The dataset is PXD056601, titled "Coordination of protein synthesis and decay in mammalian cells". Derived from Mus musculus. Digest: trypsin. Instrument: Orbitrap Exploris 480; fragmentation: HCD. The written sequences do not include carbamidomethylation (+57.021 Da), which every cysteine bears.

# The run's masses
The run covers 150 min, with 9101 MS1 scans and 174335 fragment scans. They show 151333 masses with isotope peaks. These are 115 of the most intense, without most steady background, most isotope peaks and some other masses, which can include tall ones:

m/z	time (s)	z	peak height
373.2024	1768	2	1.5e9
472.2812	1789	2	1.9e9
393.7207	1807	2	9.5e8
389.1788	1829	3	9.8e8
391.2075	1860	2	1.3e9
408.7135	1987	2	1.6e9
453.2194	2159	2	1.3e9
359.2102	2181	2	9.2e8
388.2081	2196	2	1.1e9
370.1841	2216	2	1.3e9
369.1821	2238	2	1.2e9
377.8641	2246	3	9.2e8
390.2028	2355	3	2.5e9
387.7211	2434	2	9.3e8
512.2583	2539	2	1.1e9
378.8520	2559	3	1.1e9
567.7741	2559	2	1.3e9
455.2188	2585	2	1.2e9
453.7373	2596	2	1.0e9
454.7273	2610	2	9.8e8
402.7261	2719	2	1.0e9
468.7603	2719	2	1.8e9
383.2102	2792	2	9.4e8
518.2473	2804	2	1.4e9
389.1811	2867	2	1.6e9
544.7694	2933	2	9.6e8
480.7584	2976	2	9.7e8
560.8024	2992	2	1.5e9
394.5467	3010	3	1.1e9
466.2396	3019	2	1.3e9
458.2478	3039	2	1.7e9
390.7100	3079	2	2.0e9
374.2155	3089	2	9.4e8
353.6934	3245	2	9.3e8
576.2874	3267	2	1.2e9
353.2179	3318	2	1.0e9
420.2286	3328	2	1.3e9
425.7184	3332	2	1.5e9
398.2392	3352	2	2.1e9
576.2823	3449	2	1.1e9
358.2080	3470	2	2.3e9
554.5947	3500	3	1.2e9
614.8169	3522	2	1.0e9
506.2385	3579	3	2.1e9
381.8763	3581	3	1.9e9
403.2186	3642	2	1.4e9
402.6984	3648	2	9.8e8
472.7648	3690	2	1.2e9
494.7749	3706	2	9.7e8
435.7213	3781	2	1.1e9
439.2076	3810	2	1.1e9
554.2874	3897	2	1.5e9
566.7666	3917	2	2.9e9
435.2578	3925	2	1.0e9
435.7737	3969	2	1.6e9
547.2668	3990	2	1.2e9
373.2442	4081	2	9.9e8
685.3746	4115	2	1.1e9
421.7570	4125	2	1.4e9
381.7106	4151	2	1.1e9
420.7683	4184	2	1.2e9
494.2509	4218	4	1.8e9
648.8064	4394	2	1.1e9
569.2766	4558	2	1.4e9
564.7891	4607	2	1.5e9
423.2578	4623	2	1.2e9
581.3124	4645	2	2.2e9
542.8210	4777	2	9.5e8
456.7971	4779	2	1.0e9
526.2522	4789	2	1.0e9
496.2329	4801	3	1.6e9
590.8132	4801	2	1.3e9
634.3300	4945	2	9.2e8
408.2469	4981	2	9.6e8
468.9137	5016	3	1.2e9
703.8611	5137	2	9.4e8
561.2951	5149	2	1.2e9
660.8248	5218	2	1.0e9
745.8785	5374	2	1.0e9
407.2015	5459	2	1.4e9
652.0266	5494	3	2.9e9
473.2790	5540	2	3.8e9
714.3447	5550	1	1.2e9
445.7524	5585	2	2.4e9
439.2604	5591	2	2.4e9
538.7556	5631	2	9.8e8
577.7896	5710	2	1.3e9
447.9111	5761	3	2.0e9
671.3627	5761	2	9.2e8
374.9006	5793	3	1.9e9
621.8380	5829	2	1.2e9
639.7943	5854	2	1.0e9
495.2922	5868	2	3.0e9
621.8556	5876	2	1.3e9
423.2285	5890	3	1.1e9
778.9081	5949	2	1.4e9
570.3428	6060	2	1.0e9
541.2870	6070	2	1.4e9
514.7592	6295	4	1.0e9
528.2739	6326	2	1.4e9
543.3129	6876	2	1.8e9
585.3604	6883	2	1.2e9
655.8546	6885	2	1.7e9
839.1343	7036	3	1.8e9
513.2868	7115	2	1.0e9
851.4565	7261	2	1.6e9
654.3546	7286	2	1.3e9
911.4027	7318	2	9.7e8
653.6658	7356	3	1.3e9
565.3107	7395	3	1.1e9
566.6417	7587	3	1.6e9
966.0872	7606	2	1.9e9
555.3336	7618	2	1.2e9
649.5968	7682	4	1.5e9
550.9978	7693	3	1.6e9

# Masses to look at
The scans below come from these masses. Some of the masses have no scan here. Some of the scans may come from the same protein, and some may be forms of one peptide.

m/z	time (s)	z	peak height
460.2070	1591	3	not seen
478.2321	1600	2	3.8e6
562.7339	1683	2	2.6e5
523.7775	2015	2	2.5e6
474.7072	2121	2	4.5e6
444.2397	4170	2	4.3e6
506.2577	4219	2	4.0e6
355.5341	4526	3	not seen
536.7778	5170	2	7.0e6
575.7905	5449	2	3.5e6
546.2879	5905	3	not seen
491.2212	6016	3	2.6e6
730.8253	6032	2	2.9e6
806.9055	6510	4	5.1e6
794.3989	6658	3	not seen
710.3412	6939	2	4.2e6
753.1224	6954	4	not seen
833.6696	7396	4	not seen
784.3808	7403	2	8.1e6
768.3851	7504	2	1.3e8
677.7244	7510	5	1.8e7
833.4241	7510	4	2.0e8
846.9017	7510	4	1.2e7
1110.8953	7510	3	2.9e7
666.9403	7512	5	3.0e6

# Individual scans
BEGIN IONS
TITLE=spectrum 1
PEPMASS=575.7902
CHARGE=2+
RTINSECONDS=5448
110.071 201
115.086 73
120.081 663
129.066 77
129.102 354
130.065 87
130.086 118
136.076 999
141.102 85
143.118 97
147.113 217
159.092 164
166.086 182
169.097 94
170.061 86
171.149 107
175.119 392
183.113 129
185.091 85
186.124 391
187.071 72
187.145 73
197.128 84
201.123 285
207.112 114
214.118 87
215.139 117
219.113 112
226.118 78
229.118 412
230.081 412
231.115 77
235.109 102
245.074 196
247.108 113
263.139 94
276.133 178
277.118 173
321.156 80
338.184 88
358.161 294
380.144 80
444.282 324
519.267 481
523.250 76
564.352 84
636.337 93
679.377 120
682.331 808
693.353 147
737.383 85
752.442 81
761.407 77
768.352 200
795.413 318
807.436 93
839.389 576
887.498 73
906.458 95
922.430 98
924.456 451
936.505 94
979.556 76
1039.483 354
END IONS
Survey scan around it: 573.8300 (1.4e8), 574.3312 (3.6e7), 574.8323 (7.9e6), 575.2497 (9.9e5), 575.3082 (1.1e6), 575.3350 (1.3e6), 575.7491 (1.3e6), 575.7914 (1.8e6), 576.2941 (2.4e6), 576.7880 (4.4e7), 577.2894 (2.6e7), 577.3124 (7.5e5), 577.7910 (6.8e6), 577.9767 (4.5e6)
Proposed peptide: EDVQDLIYR
How sure: fairly high
Close rivals: none close
From: PMS1 homolog 1, mismatch repair system component (Pms1, Q8K119)
Fragment matches: 136.076 (imm. Y), 175.119 (y1), 245.074 (b2), 321.156 (y2-NH3), 338.184 (y2), 564.352 (y4), 679.377 (y5), 807.436 (y6)
Likely also present: LDELYGTWR/2 at m/z 576.79, with 229.118 (b2), 358.161 (b3), 519.267 (y4), 682.331 (y5), 795.413 (y6), 924.456 (y7), 1039.483 (y8)

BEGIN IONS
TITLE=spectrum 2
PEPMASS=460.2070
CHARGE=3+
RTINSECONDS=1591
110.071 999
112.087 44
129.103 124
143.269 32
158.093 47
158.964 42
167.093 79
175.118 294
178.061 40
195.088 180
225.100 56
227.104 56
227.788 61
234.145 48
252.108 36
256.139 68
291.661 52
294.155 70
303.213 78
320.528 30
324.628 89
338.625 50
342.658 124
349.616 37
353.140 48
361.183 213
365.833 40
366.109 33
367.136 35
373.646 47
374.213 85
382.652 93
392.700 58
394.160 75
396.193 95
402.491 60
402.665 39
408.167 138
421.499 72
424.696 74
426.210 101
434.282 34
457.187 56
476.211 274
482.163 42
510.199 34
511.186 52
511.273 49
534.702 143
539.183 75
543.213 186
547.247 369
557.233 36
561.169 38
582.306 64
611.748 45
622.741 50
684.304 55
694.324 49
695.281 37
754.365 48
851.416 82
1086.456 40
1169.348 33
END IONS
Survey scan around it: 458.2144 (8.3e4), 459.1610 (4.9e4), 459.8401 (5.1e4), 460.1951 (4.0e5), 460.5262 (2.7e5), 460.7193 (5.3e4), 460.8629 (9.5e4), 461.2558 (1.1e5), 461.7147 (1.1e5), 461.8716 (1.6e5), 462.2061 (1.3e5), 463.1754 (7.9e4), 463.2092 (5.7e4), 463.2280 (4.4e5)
Proposed peptide: HSSSEPGDAHQAR
How sure: high
Close rivals: none close
From: NHS-like protein 2 (Nhsl2, B1AXH1)
Fragment matches: 110.071 (imm. H), 112.087 (imm. R-NH3), 158.093 (y1-NH3), 175.118 (y1), 225.100 (b2), 256.139 (y4^2), 291.661 (y5^2), 374.213 (y3), 426.210 (y8^2), 510.199 (b5-H2O), 511.273 (y4), 582.306 (y5), 754.365 (y7), 851.416 (y8)
Likely also present: VGHGDDNHADADR/3 at m/z 460.20, with 294.155 (b3), 361.183 (y3), 476.211 (y4), 547.247 (y5), 684.304 (y6)

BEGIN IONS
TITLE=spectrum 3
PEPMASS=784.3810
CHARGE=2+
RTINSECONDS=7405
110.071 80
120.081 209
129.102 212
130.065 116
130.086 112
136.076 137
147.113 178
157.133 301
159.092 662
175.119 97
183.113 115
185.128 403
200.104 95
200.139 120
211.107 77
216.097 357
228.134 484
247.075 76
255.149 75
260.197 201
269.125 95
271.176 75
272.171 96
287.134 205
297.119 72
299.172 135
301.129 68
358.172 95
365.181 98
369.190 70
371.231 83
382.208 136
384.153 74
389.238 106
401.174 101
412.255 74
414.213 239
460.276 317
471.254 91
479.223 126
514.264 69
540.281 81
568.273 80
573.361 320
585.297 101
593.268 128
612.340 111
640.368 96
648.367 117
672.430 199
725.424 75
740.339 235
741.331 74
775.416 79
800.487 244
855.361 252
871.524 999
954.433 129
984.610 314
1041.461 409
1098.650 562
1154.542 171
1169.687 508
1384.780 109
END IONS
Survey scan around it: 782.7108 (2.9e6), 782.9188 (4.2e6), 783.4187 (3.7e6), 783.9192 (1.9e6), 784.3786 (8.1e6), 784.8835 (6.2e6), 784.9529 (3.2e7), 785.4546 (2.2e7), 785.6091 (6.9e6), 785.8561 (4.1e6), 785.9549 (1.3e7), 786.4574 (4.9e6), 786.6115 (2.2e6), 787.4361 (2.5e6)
Proposed peptide: LNWLSVDFNNW(diox)K
How sure: fairly high
Close rivals: none close
From: Prostaglandin E synthase 3 (Ptges3, Q9R0Q7)
Fragment matches: 120.081 (imm. F), 129.102 (y1-H2O), 130.086 (y1-NH3), 147.113 (y1), 159.092 (imm. W), 200.139 (a2), 211.107 (b2-NH3), 228.134 (b2), 365.181 (y2), 414.213 (b3), 479.223 (y3), 593.268 (y4), 740.339 (y5), 855.361 (y6), 954.433 (y7), 1041.461 (y8), 1154.542 (y9)

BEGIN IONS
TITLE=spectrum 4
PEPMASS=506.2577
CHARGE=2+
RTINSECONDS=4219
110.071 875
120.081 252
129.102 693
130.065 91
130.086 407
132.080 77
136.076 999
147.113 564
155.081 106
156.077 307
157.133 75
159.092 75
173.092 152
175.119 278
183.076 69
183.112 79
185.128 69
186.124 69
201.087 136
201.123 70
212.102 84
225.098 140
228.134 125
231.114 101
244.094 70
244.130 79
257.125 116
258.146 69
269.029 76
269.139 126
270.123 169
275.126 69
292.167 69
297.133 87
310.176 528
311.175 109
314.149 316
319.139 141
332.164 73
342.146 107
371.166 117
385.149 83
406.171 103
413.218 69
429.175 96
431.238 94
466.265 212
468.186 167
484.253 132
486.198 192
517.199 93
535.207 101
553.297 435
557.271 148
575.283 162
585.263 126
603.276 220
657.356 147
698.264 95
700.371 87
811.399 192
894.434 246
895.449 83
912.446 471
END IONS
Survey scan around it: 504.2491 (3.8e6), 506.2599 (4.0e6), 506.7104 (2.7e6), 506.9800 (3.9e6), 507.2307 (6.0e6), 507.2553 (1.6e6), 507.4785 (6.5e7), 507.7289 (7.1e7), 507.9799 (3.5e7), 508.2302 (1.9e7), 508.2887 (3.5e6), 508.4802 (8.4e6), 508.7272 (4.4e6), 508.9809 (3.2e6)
Proposed peptide: VET(-h2o)FSGVYK
How sure: low
Close rivals: VE(-h2o)TFSGVYK (very low); VTE(-h2o)FSGVYK (very low)
From: Small ribosomal subunit protein eS7 (Rps7, P62082), if the peptide is right
Fragment matches (best match): 120.081 (imm. F), 129.102 (y1-H2O), 130.086 (y1-NH3), 136.076 (imm. Y), 147.113 (y1), 201.123 (a2), 244.130 (internal SGV), 292.167 (y2-H2O), 310.176 (y2), 466.265 (y4), 553.297 (y5), 575.283 (a6), 585.263 (b6-H2O), 603.276 (b6), 700.371 (y6), 894.434 (y8-H2O), 912.446 (y8)

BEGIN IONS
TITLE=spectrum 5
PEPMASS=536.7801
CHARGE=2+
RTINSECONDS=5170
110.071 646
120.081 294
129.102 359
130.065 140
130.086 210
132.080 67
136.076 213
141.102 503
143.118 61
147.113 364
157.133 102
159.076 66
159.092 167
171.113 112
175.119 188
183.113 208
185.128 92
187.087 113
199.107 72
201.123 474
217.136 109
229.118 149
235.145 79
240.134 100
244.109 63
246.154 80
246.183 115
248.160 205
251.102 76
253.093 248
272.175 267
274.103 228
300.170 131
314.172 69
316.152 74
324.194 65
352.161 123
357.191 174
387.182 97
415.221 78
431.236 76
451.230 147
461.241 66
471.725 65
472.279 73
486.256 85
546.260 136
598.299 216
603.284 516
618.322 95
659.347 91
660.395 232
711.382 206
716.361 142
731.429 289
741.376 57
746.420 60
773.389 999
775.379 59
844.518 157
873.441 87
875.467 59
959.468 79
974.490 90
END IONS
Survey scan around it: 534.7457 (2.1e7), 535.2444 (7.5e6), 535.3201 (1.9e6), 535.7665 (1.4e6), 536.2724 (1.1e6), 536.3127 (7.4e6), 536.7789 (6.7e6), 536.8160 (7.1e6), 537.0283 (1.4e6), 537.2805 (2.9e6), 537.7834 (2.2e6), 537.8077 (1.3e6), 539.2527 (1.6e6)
Proposed peptide: LWGLGGGGEAR
How sure: high
Close rivals: none close
From: Oxidation resistance protein 1 (Oxr1, E9Q0A7)
Fragment matches: 159.092 (imm. W), 175.119 (y1), 246.154 (y2), 272.175 (a2), 300.170 (b2), 357.191 (b3), 471.725 (y10-NH3^2), 546.260 (y6), 603.284 (y7), 716.361 (y8), 773.389 (y9), 959.468 (y10)
Likely also present: HDVVFLITK/2 at m/z 536.31, with 147.113 (y1), 248.160 (y2), 253.093 (b2), 352.161 (b3), 451.230 (b4), 598.299 (b5), 711.382 (b6)

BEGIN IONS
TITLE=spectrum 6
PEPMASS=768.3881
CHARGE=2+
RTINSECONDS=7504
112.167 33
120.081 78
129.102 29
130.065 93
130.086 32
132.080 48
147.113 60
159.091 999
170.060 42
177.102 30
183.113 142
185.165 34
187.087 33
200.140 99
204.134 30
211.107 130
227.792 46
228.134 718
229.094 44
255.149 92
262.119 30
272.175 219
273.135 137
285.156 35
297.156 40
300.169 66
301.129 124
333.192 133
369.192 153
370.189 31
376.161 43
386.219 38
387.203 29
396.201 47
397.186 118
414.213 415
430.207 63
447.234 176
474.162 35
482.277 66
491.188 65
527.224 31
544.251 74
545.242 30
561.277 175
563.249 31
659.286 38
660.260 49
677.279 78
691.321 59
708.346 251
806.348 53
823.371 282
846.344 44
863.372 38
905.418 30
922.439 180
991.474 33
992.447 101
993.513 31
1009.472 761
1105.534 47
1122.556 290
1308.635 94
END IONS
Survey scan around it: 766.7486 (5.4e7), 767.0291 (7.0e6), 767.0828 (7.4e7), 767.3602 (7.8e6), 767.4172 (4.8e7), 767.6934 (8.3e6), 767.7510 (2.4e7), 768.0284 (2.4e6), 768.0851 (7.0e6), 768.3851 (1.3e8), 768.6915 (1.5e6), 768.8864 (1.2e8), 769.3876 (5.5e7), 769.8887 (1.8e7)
Compared with scan 3, this peptide measures about 31.99 Da lighter. The peaks in common include scan 3's b2, b3 and y1. Moved by the same mass: that scan's y2 to 333.192, y3 to 447.234, y4 to 561.277, y5 to 708.346, y6 to 823.371.
Proposed peptide: LNWLSVDFNNWK
How sure: high
Close rivals: none close
From: Prostaglandin E synthase 3 (Ptges3, Q9R0Q7)
Fragment matches: 120.081 (imm. F), 129.102 (y1-H2O), 130.086 (y1-NH3), 147.113 (y1), 159.091 (imm. W), 200.140 (a2), 211.107 (b2-NH3), 228.134 (b2), 229.094 (internal NN), 262.119 (internal FN), 272.175 (internal WL-CO), 273.135 (internal NW-CO), 300.169 (internal WL), 301.129 (internal NW), 333.192 (y2), 369.192 (internal WLS-H2O), 376.161 (internal FNN), 386.219 (a3), 387.203 (internal WLS), 396.201 (b3-H2O), 397.186 (b3-NH3), 414.213 (b3), 430.207 (y3-NH3), 447.234 (y3), 491.188 (internal DFNN), 544.251 (y4-NH3), 561.277 (y4), 691.321 (y5-NH3), 708.346 (y5), 806.348 (y6-NH3), 823.371 (y6), 905.418 (y7-NH3), 922.439 (y7), 992.447 (y8-NH3), 1009.472 (y8), 1105.534 (y9-NH3), 1122.556 (y9), 1308.635 (y10)

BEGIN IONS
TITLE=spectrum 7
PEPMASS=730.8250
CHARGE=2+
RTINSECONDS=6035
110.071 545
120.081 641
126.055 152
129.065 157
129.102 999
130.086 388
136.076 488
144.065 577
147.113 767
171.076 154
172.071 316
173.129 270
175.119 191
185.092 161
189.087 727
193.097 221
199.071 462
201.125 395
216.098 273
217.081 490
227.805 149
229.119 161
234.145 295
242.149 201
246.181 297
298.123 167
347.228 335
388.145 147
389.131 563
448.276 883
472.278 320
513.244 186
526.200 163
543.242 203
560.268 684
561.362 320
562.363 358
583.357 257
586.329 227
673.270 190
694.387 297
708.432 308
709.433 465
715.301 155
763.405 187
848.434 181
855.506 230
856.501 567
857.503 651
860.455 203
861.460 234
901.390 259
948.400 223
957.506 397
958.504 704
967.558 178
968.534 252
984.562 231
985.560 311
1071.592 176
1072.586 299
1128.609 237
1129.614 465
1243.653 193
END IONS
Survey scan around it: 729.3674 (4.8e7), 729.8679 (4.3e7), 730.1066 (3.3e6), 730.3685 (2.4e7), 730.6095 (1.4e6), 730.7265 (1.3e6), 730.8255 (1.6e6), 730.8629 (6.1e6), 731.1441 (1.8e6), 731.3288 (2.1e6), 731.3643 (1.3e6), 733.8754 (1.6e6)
Proposed peptide: DLFHCIDPNDSK
How sure: high
Close rivals: none close
From: Prostaglandin E synthase 3 (Ptges3, Q9R0Q7)
Fragment matches: 110.071 (imm. H), 120.081 (imm. F), 129.102 (y1-H2O), 130.086 (y1-NH3), 147.113 (y1), 201.125 (a2), 229.119 (b2), 234.145 (y2), 513.244 (b4), 543.242 (y9^2), 560.268 (y5), 673.270 (b5), 901.390 (b7), 948.400 (y8)

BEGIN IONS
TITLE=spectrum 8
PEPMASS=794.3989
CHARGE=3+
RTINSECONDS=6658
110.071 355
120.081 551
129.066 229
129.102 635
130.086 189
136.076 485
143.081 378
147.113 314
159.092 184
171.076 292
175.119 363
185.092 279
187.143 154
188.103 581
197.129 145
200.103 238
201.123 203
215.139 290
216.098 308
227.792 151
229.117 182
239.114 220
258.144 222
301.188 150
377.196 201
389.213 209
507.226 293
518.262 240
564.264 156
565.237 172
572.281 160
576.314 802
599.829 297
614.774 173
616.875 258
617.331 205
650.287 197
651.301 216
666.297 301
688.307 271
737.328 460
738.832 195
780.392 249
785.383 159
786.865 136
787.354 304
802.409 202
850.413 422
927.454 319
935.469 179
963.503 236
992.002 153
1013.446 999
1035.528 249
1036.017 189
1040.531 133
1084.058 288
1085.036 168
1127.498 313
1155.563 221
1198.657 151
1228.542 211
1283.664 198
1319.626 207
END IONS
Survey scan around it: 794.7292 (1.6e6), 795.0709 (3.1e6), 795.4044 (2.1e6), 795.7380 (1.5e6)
Proposed peptide: KVDLCSVTEGTEVILATSSDEK
How sure: fairly high
Close rivals: none close
From: Intraflagellar transport protein 25 homolog (Ift25, Q9D6H2)
Fragment matches: 129.102 (y1-H2O), 130.086 (y1-NH3), 147.113 (y1), 258.144 (y2-H2O), 565.237 (y5), 651.301 (b12-H2O^2), 666.297 (y6), 737.328 (y7), 785.383 (b7-NH3), 802.409 (b7), 850.413 (y8), 963.503 (y9), 1319.626 (b12)

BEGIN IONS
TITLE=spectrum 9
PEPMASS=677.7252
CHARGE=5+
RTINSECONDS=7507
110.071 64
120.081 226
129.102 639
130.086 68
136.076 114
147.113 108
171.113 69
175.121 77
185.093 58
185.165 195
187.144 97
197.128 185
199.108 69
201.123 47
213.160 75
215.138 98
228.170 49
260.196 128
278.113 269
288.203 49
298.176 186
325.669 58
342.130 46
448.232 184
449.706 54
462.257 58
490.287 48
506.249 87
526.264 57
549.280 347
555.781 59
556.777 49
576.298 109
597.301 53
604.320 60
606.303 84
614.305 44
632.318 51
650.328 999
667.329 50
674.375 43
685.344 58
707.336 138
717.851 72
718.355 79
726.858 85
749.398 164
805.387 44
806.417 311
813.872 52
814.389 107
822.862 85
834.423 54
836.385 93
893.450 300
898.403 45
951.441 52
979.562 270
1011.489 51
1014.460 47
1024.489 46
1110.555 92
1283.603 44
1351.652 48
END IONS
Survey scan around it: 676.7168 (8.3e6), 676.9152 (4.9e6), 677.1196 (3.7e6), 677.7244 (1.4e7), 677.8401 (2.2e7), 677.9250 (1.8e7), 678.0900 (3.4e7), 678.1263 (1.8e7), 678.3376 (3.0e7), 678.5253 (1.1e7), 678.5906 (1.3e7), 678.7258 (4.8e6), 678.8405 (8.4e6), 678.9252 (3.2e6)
Proposed peptide: IVKPNGEKPDEFESGISQALLELEM(ox)NSDLK with a calcium ion in place of two protons (+37.947 Da); the site is not settled
How sure: very low
Close rivals: IVKPNGEKP(ox)DEFESGISQALLELEMNSDLK, carrying a calcium ion in place of two protons (+37.947 Da) at an undetermined site (very low); IVKP(ox)NGEKPDEFESGISQALLELEMNSDLK and a calcium ion in place of two protons (+37.947 Da), position not fixed by the fragments (very low)
The peaks do not settle the modification site.
From: Small ribosomal subunit protein eS7 (Rps7, P62082), if the peptide is right
Fragment matches (best match): 120.081 (imm. F), 129.102 (y1-H2O), 130.086 (y1-NH3), 147.113 (y1), 185.165 (a2), 213.160 (b2), 260.196 (y2), 462.257 (y4), 576.298 (y5), 604.320 (b11^2), 805.387 (b15-H2O^2), 813.872 (y14-H2O^2), 814.389 (b15^2), 822.862 (y14^2), 951.441 (y17^2)

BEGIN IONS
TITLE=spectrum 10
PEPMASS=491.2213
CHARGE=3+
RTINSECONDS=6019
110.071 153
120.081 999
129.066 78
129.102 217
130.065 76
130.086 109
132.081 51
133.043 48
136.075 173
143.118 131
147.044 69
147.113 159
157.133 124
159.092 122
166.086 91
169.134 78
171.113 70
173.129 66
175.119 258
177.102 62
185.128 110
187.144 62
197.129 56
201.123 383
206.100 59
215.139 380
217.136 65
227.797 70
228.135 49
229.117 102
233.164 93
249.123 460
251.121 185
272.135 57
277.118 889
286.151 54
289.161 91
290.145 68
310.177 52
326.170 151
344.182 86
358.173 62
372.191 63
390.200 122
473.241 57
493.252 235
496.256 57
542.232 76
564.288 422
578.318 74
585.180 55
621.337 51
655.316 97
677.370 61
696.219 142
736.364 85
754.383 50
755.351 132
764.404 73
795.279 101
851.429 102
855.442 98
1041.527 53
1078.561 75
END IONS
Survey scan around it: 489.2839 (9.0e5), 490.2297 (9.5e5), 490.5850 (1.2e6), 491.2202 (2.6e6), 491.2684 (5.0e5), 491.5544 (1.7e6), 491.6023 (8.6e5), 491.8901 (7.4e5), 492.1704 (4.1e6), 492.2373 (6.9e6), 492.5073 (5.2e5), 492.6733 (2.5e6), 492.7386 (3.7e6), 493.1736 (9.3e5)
Proposed peptide: GAVSAEQVIAGFNR, carrying an iron(III) ion in place of three protons (+52.911 Da) at an undetermined site
How sure: fairly high
Close rivals: none close
From: Prefoldin subunit 2 (Pfdn2, O70591)
Fragment matches: 120.081 (imm. F), 129.066 (b2), 175.119 (y1), 228.135 (b3), 272.135 (y2-NH3), 289.161 (y2), 493.252 (y4), 564.288 (y5), 677.370 (y6), 696.219 (b7), 795.279 (b8)

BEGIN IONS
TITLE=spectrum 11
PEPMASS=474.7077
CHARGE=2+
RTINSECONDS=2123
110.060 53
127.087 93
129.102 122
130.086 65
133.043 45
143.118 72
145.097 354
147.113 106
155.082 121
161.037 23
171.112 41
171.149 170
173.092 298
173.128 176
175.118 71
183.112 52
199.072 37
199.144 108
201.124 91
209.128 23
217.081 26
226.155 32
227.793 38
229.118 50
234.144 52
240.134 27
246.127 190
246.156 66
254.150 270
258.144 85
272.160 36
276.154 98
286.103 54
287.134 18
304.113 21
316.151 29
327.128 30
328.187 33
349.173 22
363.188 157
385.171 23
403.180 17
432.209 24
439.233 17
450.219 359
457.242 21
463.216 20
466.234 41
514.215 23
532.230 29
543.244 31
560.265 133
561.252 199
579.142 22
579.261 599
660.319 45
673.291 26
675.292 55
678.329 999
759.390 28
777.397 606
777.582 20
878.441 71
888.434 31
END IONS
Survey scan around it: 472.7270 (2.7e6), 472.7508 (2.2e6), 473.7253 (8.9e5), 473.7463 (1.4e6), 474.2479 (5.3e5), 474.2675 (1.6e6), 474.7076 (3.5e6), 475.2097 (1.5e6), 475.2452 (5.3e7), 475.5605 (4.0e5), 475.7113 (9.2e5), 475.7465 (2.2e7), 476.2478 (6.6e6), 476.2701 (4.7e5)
Relative to scan 7, this peptide measures about 512.23 Da lighter. Shared peaks include scan 7's y1, y2 and y5.
Proposed peptide: CIDPNDSK
How sure: fairly high
Close rivals: none close
From: Prostaglandin E synthase 3 (Ptges3, Q9R0Q7)
Fragment matches: 129.102 (y1-H2O), 130.086 (y1-NH3), 133.043 (a1), 147.113 (y1), 234.144 (y2), 246.127 (a2), 349.173 (y3), 463.216 (y4), 543.244 (y5-NH3), 560.265 (y5), 675.292 (y6)

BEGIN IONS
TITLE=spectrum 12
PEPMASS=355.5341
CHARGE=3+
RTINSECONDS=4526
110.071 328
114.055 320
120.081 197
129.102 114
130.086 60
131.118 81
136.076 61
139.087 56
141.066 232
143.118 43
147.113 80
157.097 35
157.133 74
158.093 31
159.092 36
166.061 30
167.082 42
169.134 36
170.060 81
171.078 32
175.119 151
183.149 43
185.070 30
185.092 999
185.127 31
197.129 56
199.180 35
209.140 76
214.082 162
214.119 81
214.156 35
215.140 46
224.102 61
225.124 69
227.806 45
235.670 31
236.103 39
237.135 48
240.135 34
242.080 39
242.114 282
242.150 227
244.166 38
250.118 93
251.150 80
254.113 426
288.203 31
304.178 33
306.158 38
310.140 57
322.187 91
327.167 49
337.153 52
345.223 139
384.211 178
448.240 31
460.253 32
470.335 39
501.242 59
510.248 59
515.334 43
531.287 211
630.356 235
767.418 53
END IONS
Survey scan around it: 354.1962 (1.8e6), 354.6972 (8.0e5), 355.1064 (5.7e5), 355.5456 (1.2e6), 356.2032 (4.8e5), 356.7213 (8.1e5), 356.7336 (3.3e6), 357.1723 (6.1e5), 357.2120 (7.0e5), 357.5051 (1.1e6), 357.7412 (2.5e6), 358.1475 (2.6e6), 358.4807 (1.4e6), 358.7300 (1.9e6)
Proposed peptide: unidentified
A peptide near this m/z would explain some peaks: IALHVADGLR/3 at m/z 355.54, with 175.119 (y1), 185.127 (b2), 288.203 (y2), 345.223 (y3), 460.253 (y4), 531.287 (y5), 630.356 (y6), 767.418 (y7)

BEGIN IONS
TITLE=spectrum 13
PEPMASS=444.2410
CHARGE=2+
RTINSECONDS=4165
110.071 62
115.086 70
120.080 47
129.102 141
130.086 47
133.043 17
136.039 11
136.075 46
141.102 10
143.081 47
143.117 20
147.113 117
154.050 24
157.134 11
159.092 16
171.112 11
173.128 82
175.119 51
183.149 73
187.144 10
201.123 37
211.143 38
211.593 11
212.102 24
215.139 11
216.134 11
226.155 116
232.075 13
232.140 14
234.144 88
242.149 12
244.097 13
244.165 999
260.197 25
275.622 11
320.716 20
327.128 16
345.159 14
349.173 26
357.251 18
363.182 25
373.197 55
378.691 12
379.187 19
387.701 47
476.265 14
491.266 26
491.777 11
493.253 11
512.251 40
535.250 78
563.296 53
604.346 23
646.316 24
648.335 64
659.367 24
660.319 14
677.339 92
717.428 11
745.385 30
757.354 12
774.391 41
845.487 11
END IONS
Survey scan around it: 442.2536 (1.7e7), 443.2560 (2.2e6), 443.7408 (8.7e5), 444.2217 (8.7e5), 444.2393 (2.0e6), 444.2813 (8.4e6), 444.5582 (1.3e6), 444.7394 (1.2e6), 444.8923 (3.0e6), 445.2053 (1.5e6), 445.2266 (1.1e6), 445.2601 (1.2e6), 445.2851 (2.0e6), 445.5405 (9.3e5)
Proposed peptide: LPNSLMGR
How sure: high
Close rivals: none close
From: 2-hydroxyacyl-CoA lyase 2 (Ilvbl, Q8BU33)
Fragment matches: 175.119 (y1), 183.149 (a2), 211.143 (b2), 232.140 (y2), 363.182 (y3), 378.691 (y7-H2O^2), 379.187 (y7-NH3^2), 387.701 (y7^2), 476.265 (y4), 563.296 (y5), 660.319 (y6-NH3), 677.339 (y6), 774.391 (y7)

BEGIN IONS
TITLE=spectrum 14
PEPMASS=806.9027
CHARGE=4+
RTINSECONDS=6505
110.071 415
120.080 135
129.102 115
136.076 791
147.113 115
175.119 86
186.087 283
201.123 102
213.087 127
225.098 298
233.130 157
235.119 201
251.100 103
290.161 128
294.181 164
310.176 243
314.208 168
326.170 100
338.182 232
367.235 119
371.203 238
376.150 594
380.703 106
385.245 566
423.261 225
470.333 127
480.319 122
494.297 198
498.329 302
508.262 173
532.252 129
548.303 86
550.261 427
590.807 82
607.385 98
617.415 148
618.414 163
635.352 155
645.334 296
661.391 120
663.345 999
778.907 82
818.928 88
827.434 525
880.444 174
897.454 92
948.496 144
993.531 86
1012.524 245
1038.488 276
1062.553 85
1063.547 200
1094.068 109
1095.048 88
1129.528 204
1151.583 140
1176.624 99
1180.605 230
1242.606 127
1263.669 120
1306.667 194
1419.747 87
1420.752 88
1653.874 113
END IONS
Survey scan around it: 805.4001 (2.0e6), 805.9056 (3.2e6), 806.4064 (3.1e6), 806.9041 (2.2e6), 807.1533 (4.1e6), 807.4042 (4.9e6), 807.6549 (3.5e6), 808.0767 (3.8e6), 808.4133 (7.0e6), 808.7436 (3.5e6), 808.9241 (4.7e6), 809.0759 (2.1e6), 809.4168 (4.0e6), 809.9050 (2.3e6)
Proposed peptide: HSLPDLPYDYGALEPHINAQIMQLHHSK
How sure: high
Close rivals: none close
From: Superoxide dismutase [Mn], mitochondrial (Sod2, P09671)
Fragment matches: 110.071 (imm. H), 129.102 (y1-H2O), 136.076 (imm. Y), 147.113 (y1), 186.087 (internal NA), 201.123 (internal SL), 213.087 (internal PD), 225.098 (b2), 235.119 (internal PH), 326.170 (internal LPD), 338.182 (b3), 371.203 (y3), 376.150 (internal PYD), 380.703 (b7^2), 508.262 (y4), 532.252 (b5-H2O), 550.261 (b5), 635.352 (a6), 645.334 (b6-H2O), 663.345 (b6), 778.907 (y13^2), 818.928 (y14-NH3^2), 827.434 (y14^2), 880.444 (y7), 948.496 (y16^2), 993.531 (y8), 1012.524 (y18^2), 1038.488 (b9), 1094.068 (y19^2), 1306.667 (y11), 1419.747 (y12), 1420.752 (y12 isotope), 1653.874 (y14)

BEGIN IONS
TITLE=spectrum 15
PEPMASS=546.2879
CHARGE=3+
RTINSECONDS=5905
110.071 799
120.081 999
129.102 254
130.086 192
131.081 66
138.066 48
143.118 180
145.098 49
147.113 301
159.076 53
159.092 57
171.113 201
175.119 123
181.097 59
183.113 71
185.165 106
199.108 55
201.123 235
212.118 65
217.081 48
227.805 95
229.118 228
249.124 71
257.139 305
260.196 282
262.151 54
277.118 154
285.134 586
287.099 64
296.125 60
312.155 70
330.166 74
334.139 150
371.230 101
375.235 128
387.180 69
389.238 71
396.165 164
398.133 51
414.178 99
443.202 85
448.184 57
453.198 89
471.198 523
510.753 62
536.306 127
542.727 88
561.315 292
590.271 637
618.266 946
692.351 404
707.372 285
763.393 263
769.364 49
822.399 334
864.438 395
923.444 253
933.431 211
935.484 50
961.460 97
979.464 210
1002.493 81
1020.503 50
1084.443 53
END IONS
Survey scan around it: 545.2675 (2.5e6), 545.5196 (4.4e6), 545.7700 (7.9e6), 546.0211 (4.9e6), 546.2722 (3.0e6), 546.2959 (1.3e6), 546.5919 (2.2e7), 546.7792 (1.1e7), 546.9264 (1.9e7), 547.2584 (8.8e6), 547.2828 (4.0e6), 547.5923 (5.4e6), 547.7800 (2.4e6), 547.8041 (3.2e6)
Proposed peptide: no reliable match

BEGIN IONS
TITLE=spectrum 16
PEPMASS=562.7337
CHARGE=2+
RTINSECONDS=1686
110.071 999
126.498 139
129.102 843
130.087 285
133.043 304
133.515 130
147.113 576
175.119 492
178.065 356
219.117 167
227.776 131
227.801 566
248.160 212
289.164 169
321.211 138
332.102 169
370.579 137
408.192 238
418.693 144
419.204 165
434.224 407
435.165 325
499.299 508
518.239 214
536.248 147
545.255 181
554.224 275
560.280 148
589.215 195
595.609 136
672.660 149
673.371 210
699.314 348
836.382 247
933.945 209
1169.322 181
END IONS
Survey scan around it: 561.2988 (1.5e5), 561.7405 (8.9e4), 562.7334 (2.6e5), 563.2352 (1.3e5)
Proposed peptide: CQHYQCTK
How sure: high
Close rivals: none close
From: NFX1-type zinc finger-containing protein 1 (Znfx1, Q8R151)
Fragment matches: 110.071 (imm. H), 129.102 (y1-H2O), 130.087 (y1-NH3), 133.043 (a1), 147.113 (y1), 248.160 (y2), 408.192 (y3), 418.693 (y6^2), 518.239 (y4-H2O), 536.248 (y4), 554.224 (prec-NH3^2), 589.215 (b4), 699.314 (y5), 836.382 (y6)

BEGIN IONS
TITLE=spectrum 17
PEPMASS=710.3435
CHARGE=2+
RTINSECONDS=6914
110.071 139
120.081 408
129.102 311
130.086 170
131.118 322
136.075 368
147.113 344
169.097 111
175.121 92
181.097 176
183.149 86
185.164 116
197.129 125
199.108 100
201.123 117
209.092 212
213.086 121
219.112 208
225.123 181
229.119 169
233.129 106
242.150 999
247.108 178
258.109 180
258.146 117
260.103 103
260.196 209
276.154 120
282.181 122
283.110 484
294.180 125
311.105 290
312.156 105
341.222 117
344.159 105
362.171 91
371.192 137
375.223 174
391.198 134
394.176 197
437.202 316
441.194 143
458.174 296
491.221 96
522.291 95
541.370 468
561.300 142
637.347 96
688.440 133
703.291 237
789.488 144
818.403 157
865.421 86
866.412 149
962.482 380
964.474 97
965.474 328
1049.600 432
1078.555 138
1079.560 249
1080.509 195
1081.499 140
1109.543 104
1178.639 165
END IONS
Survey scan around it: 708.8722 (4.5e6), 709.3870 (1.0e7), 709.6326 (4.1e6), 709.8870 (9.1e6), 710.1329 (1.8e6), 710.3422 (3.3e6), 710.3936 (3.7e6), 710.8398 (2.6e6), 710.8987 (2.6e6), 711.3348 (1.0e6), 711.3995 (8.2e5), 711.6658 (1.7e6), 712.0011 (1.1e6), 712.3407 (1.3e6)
Proposed peptide: EPLDFEQWVEK
How sure: high
Close rivals: none close
From: Intraflagellar transport protein 25 homolog (Ift25, Q9D6H2)
Fragment matches: 120.081 (imm. F), 129.102 (y1-H2O), 130.086 (y1-NH3), 147.113 (y1), 199.108 (a2), 209.092 (b2-H2O), 258.146 (y2-H2O), 276.154 (y2), 375.223 (y3), 437.202 (b4-H2O), 561.300 (y4), 818.403 (y6), 965.474 (y7), 1080.509 (y8)

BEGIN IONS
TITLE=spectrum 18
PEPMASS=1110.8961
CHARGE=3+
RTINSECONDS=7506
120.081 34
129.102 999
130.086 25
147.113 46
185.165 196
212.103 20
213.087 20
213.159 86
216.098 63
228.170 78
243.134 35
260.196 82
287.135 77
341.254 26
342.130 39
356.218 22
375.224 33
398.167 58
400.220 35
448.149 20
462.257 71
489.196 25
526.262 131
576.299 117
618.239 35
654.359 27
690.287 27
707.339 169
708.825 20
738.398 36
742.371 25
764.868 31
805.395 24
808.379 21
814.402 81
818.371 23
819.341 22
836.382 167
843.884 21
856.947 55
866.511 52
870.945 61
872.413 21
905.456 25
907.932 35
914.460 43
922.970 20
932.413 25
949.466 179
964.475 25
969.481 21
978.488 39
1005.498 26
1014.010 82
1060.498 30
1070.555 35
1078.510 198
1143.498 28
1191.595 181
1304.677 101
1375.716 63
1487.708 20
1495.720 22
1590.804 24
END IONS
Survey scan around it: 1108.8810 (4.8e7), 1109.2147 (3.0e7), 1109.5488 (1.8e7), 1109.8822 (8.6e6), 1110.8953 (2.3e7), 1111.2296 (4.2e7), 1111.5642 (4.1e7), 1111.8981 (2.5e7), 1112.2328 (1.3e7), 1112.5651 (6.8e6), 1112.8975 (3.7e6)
Proposed peptide: IVKPNGEKPDEFESGISQALLELEMNSDLK
How sure: high
Close rivals: none close
From: Small ribosomal subunit protein eS7 (Rps7, P62082)
Fragment matches: 120.081 (imm. F), 129.102 (y1-H2O), 130.086 (y1-NH3), 147.113 (y1), 185.165 (a2), 212.103 (internal PN), 213.087 (internal PD), 213.159 (b2), 216.098 (internal SQ), 228.170 (internal VK), 243.134 (internal LE), 260.196 (y2), 287.135 (internal SQA), 341.254 (b3), 342.130 (internal PDE), 356.218 (internal LLE), 375.224 (y3), 398.167 (internal PNGE), 400.220 (internal ISQA), 448.149 (internal MNSD), 462.257 (y4), 489.196 (internal PDEF), 526.262 (internal PNGEK), 576.299 (y5), 618.239 (internal PDEFE), 707.339 (y6), 742.371 (b13^2), 805.395 (b15-H2O^2), 814.402 (b15^2), 818.371 (y7-H2O), 836.382 (y7), 866.511 (b8), 870.945 (b16^2), 905.456 (b17-H2O^2), 914.460 (b17^2), 949.466 (y8), 969.481 (b18-H2O^2), 978.488 (b18^2), 1005.498 (b19-NH3^2), 1014.010 (b19^2), 1060.498 (y9-H2O), 1070.555 (b20^2), 1078.510 (y9), 1191.595 (y10), 1304.677 (y11), 1375.716 (y12), 1495.720 (y27^2), 1590.804 (y14)

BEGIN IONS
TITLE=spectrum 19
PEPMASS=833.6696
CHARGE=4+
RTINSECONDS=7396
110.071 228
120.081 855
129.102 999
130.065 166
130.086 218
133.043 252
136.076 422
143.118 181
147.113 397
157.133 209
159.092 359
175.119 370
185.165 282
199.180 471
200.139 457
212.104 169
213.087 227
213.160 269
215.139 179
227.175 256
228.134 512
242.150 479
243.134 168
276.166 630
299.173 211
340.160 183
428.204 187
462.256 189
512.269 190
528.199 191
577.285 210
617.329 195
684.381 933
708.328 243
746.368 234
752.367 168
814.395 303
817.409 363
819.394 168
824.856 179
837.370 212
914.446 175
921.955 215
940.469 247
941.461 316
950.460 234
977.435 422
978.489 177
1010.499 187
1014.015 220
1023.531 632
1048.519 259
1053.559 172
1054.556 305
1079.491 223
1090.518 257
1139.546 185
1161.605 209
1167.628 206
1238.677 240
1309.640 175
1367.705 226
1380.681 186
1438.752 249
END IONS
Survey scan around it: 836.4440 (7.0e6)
Compared with scan 18, the neutral mass is about 0.98 Da heavier. Recurring here: scan 18's b2, b15^2, b17^2, b18^2, b19^2, y1 and y4. Moved by the same mass: scan 18's y5 to 577.285, y6 to 708.328, y7 to 837.370, y8 to 950.460, y9 to 1079.491.
Proposed peptide: IVKPNGEKPDEFESGISQALLELEMN(deam)SDLK
How sure: fairly high
Close rivals: none close
From: Small ribosomal subunit protein eS7 (Rps7, P62082)
Fragment matches: 120.081 (imm. F), 129.102 (y1-H2O), 130.086 (y1-NH3), 147.113 (y1), 185.165 (a2), 213.160 (b2), 462.256 (y4), 577.285 (y5), 708.328 (y6), 814.395 (b15^2), 837.370 (y7), 914.446 (b17^2), 950.460 (y8), 978.489 (b18^2), 1014.015 (b19^2), 1079.491 (y9)

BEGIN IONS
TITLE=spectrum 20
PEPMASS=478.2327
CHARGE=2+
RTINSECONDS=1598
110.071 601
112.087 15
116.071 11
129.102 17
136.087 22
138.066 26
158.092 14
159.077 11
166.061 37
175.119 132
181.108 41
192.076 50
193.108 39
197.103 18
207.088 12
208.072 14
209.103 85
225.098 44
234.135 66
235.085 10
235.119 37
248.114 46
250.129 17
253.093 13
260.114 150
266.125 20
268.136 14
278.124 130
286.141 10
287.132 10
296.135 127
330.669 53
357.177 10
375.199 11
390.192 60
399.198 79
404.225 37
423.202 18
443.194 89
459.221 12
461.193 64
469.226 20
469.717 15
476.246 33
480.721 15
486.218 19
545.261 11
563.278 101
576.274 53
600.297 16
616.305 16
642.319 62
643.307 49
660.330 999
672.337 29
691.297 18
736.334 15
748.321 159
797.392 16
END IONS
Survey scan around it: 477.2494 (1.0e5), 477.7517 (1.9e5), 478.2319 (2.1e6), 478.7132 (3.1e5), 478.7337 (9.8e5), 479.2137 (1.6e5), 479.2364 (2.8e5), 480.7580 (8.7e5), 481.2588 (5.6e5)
Proposed peptide: ASHPSTAER
How sure: high
Close rivals: none close
From: Mannosyl-oligosaccharide glucosidase (Mogs, Q80UM7)
Fragment matches: 110.071 (imm. H), 112.087 (imm. R-NH3), 158.092 (y1-NH3), 159.077 (b2), 175.119 (y1), 197.103 (internal SH-CO), 207.088 (internal SH-H2O), 225.098 (internal SH), 235.119 (internal HP), 278.124 (b3-H2O), 286.141 (internal PST), 287.132 (y2-NH3), 296.135 (b3), 330.669 (y6^2), 357.177 (internal PSTA), 375.199 (y3), 390.192 (y7-H2O^2), 399.198 (y7^2), 459.221 (y4-NH3), 469.226 (prec-H2O^2), 469.717 (prec-NH3^2), 476.246 (y4), 486.218 (internal PSTAE), 563.278 (y5), 642.319 (y6-H2O), 643.307 (y6-NH3), 660.330 (y6), 797.392 (y7)

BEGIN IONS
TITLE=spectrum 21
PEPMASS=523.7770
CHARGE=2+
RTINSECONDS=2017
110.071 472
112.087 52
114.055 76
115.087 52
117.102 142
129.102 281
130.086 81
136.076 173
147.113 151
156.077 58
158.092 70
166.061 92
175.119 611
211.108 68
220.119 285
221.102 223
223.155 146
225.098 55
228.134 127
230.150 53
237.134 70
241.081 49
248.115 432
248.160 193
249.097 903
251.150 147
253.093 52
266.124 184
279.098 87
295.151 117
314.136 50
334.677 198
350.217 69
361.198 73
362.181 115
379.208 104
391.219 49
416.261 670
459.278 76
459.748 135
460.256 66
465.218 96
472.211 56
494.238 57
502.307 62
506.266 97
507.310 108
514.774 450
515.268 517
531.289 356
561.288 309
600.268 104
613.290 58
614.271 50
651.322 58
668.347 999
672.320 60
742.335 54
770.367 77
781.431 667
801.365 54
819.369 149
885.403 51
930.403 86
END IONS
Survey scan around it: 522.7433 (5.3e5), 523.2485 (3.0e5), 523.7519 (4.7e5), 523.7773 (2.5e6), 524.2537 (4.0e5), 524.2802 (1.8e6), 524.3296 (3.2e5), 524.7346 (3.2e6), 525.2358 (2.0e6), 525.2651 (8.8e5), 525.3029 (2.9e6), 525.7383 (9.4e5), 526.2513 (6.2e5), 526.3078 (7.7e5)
Proposed peptide: QHIHDGALR
How sure: high
Close rivals: none close
From: Mannosyl-oligosaccharide glucosidase (Mogs, Q80UM7)
Fragment matches: 110.071 (imm. H), 112.087 (imm. R-NH3), 158.092 (y1-NH3), 175.119 (y1), 223.155 (internal HI-CO), 225.098 (internal HD-CO), 248.115 (b2-H2O), 249.097 (b2-NH3), 251.150 (internal HI), 253.093 (internal HD), 266.124 (b2), 334.677 (y6^2), 361.198 (b3-H2O), 362.181 (b3-NH3), 379.208 (b3), 391.219 (y7^2), 416.261 (y4), 459.748 (y8^2), 514.774 (prec-H2O^2), 515.268 (prec-NH3^2), 531.289 (y5), 613.290 (b5-H2O), 614.271 (b5-NH3), 651.322 (y6-NH3), 668.347 (y6), 781.431 (y7)
Likely also present: YDAVQHCR/2 at m/z 524.74, with 279.098 (b2), 472.211 (y3), 600.268 (y4), 770.367 (y6), 885.403 (y7)

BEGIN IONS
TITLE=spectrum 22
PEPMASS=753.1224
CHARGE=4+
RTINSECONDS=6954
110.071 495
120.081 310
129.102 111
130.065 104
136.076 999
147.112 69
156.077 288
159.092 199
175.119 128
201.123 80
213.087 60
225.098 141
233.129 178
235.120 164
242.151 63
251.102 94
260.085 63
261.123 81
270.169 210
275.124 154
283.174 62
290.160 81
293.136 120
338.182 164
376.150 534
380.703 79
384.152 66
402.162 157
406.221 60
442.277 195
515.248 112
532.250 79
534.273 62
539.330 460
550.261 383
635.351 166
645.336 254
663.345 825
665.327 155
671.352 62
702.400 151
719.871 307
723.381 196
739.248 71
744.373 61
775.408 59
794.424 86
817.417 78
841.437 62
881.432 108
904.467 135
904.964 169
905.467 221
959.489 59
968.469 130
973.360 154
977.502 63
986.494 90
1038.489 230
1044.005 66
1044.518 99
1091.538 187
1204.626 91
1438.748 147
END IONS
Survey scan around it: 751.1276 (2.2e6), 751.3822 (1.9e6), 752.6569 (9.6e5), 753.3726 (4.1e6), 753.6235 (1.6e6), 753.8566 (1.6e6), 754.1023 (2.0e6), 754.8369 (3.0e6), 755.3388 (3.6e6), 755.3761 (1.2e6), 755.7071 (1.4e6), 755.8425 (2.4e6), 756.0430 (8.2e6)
Against scan 14, this peptide measures about 215.12 Da lighter. Recurring here: that scan's b2, b3, b5, b6, b7^2 and b9. Shifted by that mass: scan 14's y3 to 156.077 (y1 here), y4 to 293.136 (y2 here), y7 to 665.327 (y5 here), y11 to 1091.538 (y9 here), y12 to 1204.626 (y10 here).
Proposed peptide: HSLPDLPYDYGALEPHINAQIMQLHH
How sure: high
Close rivals: none close
From: Superoxide dismutase [Mn], mitochondrial (Sod2, P09671)
Fragment matches: 110.071 (imm. H), 136.076 (y3^3), 156.077 (y1), 201.123 (internal SL), 213.087 (internal PD), 225.098 (b2), 233.129 (internal PY-CO), 235.120 (internal PH), 242.151 (internal QI), 261.123 (internal PY), 275.124 (y2-H2O), 293.136 (y2), 338.182 (b3), 376.150 (internal PYD), 380.703 (b7^2), 406.221 (y3), 532.250 (b5-H2O), 534.273 (y4), 550.261 (b5), 635.351 (a6), 645.336 (b6-H2O), 663.345 (b6), 665.327 (y5), 671.352 (y11^2), 719.871 (y12^2), 904.964 (y16^2), 905.467 (y16^2 isotope), 977.502 (y8), 986.494 (y17^2), 1038.489 (b9), 1044.005 (y18^2), 1091.538 (y9), 1204.626 (y10), 1438.748 (y12)

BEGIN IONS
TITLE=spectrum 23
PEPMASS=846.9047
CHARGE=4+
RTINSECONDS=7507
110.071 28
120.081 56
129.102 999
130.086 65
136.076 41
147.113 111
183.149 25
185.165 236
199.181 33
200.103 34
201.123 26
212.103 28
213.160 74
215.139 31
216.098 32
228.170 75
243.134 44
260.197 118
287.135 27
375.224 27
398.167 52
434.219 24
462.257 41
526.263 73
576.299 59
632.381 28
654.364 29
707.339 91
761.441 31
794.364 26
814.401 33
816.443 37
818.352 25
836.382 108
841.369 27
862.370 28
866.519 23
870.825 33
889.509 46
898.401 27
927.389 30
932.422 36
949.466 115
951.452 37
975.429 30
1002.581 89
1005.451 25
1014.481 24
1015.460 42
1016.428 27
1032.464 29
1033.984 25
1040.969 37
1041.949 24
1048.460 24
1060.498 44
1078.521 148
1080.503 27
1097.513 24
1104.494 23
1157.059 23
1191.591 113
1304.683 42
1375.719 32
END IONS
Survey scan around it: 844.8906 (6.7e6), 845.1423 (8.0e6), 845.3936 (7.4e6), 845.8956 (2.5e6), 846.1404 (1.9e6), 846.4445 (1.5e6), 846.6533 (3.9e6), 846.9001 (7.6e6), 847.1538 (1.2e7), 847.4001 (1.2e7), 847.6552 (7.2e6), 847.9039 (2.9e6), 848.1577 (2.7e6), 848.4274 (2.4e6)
Proposed peptide: IVKPNGEKPDEFESGISQALLELEM(ox)NSDLK with a calcium ion in place of two protons (+37.947 Da); the site is not settled
How sure: very low
Close rivals: none close
From: Small ribosomal subunit protein eS7 (Rps7, P62082), if the peptide is right
Fragment matches: 120.081 (imm. F), 129.102 (y1-H2O), 130.086 (y1-NH3), 147.113 (y1), 185.165 (a2), 213.160 (b2), 260.197 (y2), 287.135 (internal SQA), 375.224 (y3), 398.167 (internal PNGE), 462.257 (y4), 526.263 (internal PNGEK), 576.299 (y5), 814.401 (b15^2), 866.519 (b8), 951.452 (y17^2), 1015.460 (y27^3), 1080.503 (y19-H2O^2)

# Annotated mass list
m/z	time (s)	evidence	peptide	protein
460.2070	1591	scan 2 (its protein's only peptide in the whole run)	HSSSEPGDAHQAR	Nhsl2 (rests on one peptide)
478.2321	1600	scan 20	ASHPSTAER	Mogs
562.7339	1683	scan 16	CQHYQCTK	Znfx1
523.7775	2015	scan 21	QHIHDGALR	Mogs
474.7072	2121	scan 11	CIDPNDSK	Ptges3
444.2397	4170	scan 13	LPNSLMGR	Ilvbl
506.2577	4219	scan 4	VET(-h2o)FSGVYK (only a guess)	Rps7, if the peptide is right
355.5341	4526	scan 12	unassigned	-
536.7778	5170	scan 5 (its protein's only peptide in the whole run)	LWGLGGGGEAR	Oxr1 (rests on one peptide)
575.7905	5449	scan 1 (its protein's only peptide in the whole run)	EDVQDLIYR	Pms1 (rests on one peptide)
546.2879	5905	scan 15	unassigned	-
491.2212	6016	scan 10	GAVSAEQVIAGFNR plus an iron(III) ion in place of three protons (+52.911 Da), site not determined	Pfdn2
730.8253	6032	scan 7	DLFHCIDPNDSK	Ptges3
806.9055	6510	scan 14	HSLPDLPYDYGALEPHINAQIMQLHHSK	Sod2
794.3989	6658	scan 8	KVDLCSVTEGTEVILATSSDEK	Ift25
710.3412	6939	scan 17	EPLDFEQWVEK	Ift25
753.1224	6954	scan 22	HSLPDLPYDYGALEPHINAQIMQLHH	Sod2
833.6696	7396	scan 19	IVKPNGEKPDEFESGISQALLELEMN(deam)SDLK	Rps7
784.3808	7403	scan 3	LNWLSVDFNNW(diox)K	Ptges3
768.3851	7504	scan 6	LNWLSVDFNNWK	Ptges3
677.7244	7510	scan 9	IVKPNGEKPDEFESGISQALLELEM(ox)NSDLK plus a calcium ion in place of two protons (+37.947 Da), site not determined (only a guess)	Rps7, if the peptide is right
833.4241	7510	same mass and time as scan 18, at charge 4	IVKPNGEKPDEFESGISQALLELEMNSDLK	Rps7
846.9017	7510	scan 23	IVKPNGEKPDEFESGISQALLELEM(ox)NSDLK plus a calcium ion in place of two protons (+37.947 Da), site not determined (only a guess)	Rps7, if the peptide is right
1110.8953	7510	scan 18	IVKPNGEKPDEFESGISQALLELEMNSDLK	Rps7
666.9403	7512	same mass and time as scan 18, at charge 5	IVKPNGEKPDEFESGISQALLELEMNSDLK	Rps7

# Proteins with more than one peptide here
- Scans 3, 6, 7 and 11: 3 peptides of Prostaglandin E synthase 3 (Ptges3, Q9R0Q7). These scans cover residues 54-65 and 96-107 of its 160 residues.
- Scans 8 and 17: 2 peptides of Intraflagellar transport protein 25 homolog (Ift25, Q9D6H2). These scans cover residues 3-24 and 81-91 of its 143 residues.
- Scans 14 and 22: 2 peptides of Superoxide dismutase [Mn], mitochondrial (Sod2, P09671). These scans cover residues 26-53 of its 222 residues.
- Scans 20 and 21: 2 peptides of Mannosyl-oligosaccharide glucosidase (Mogs, Q80UM7). These scans cover residues 158-166 and 585-593 of its 834 residues.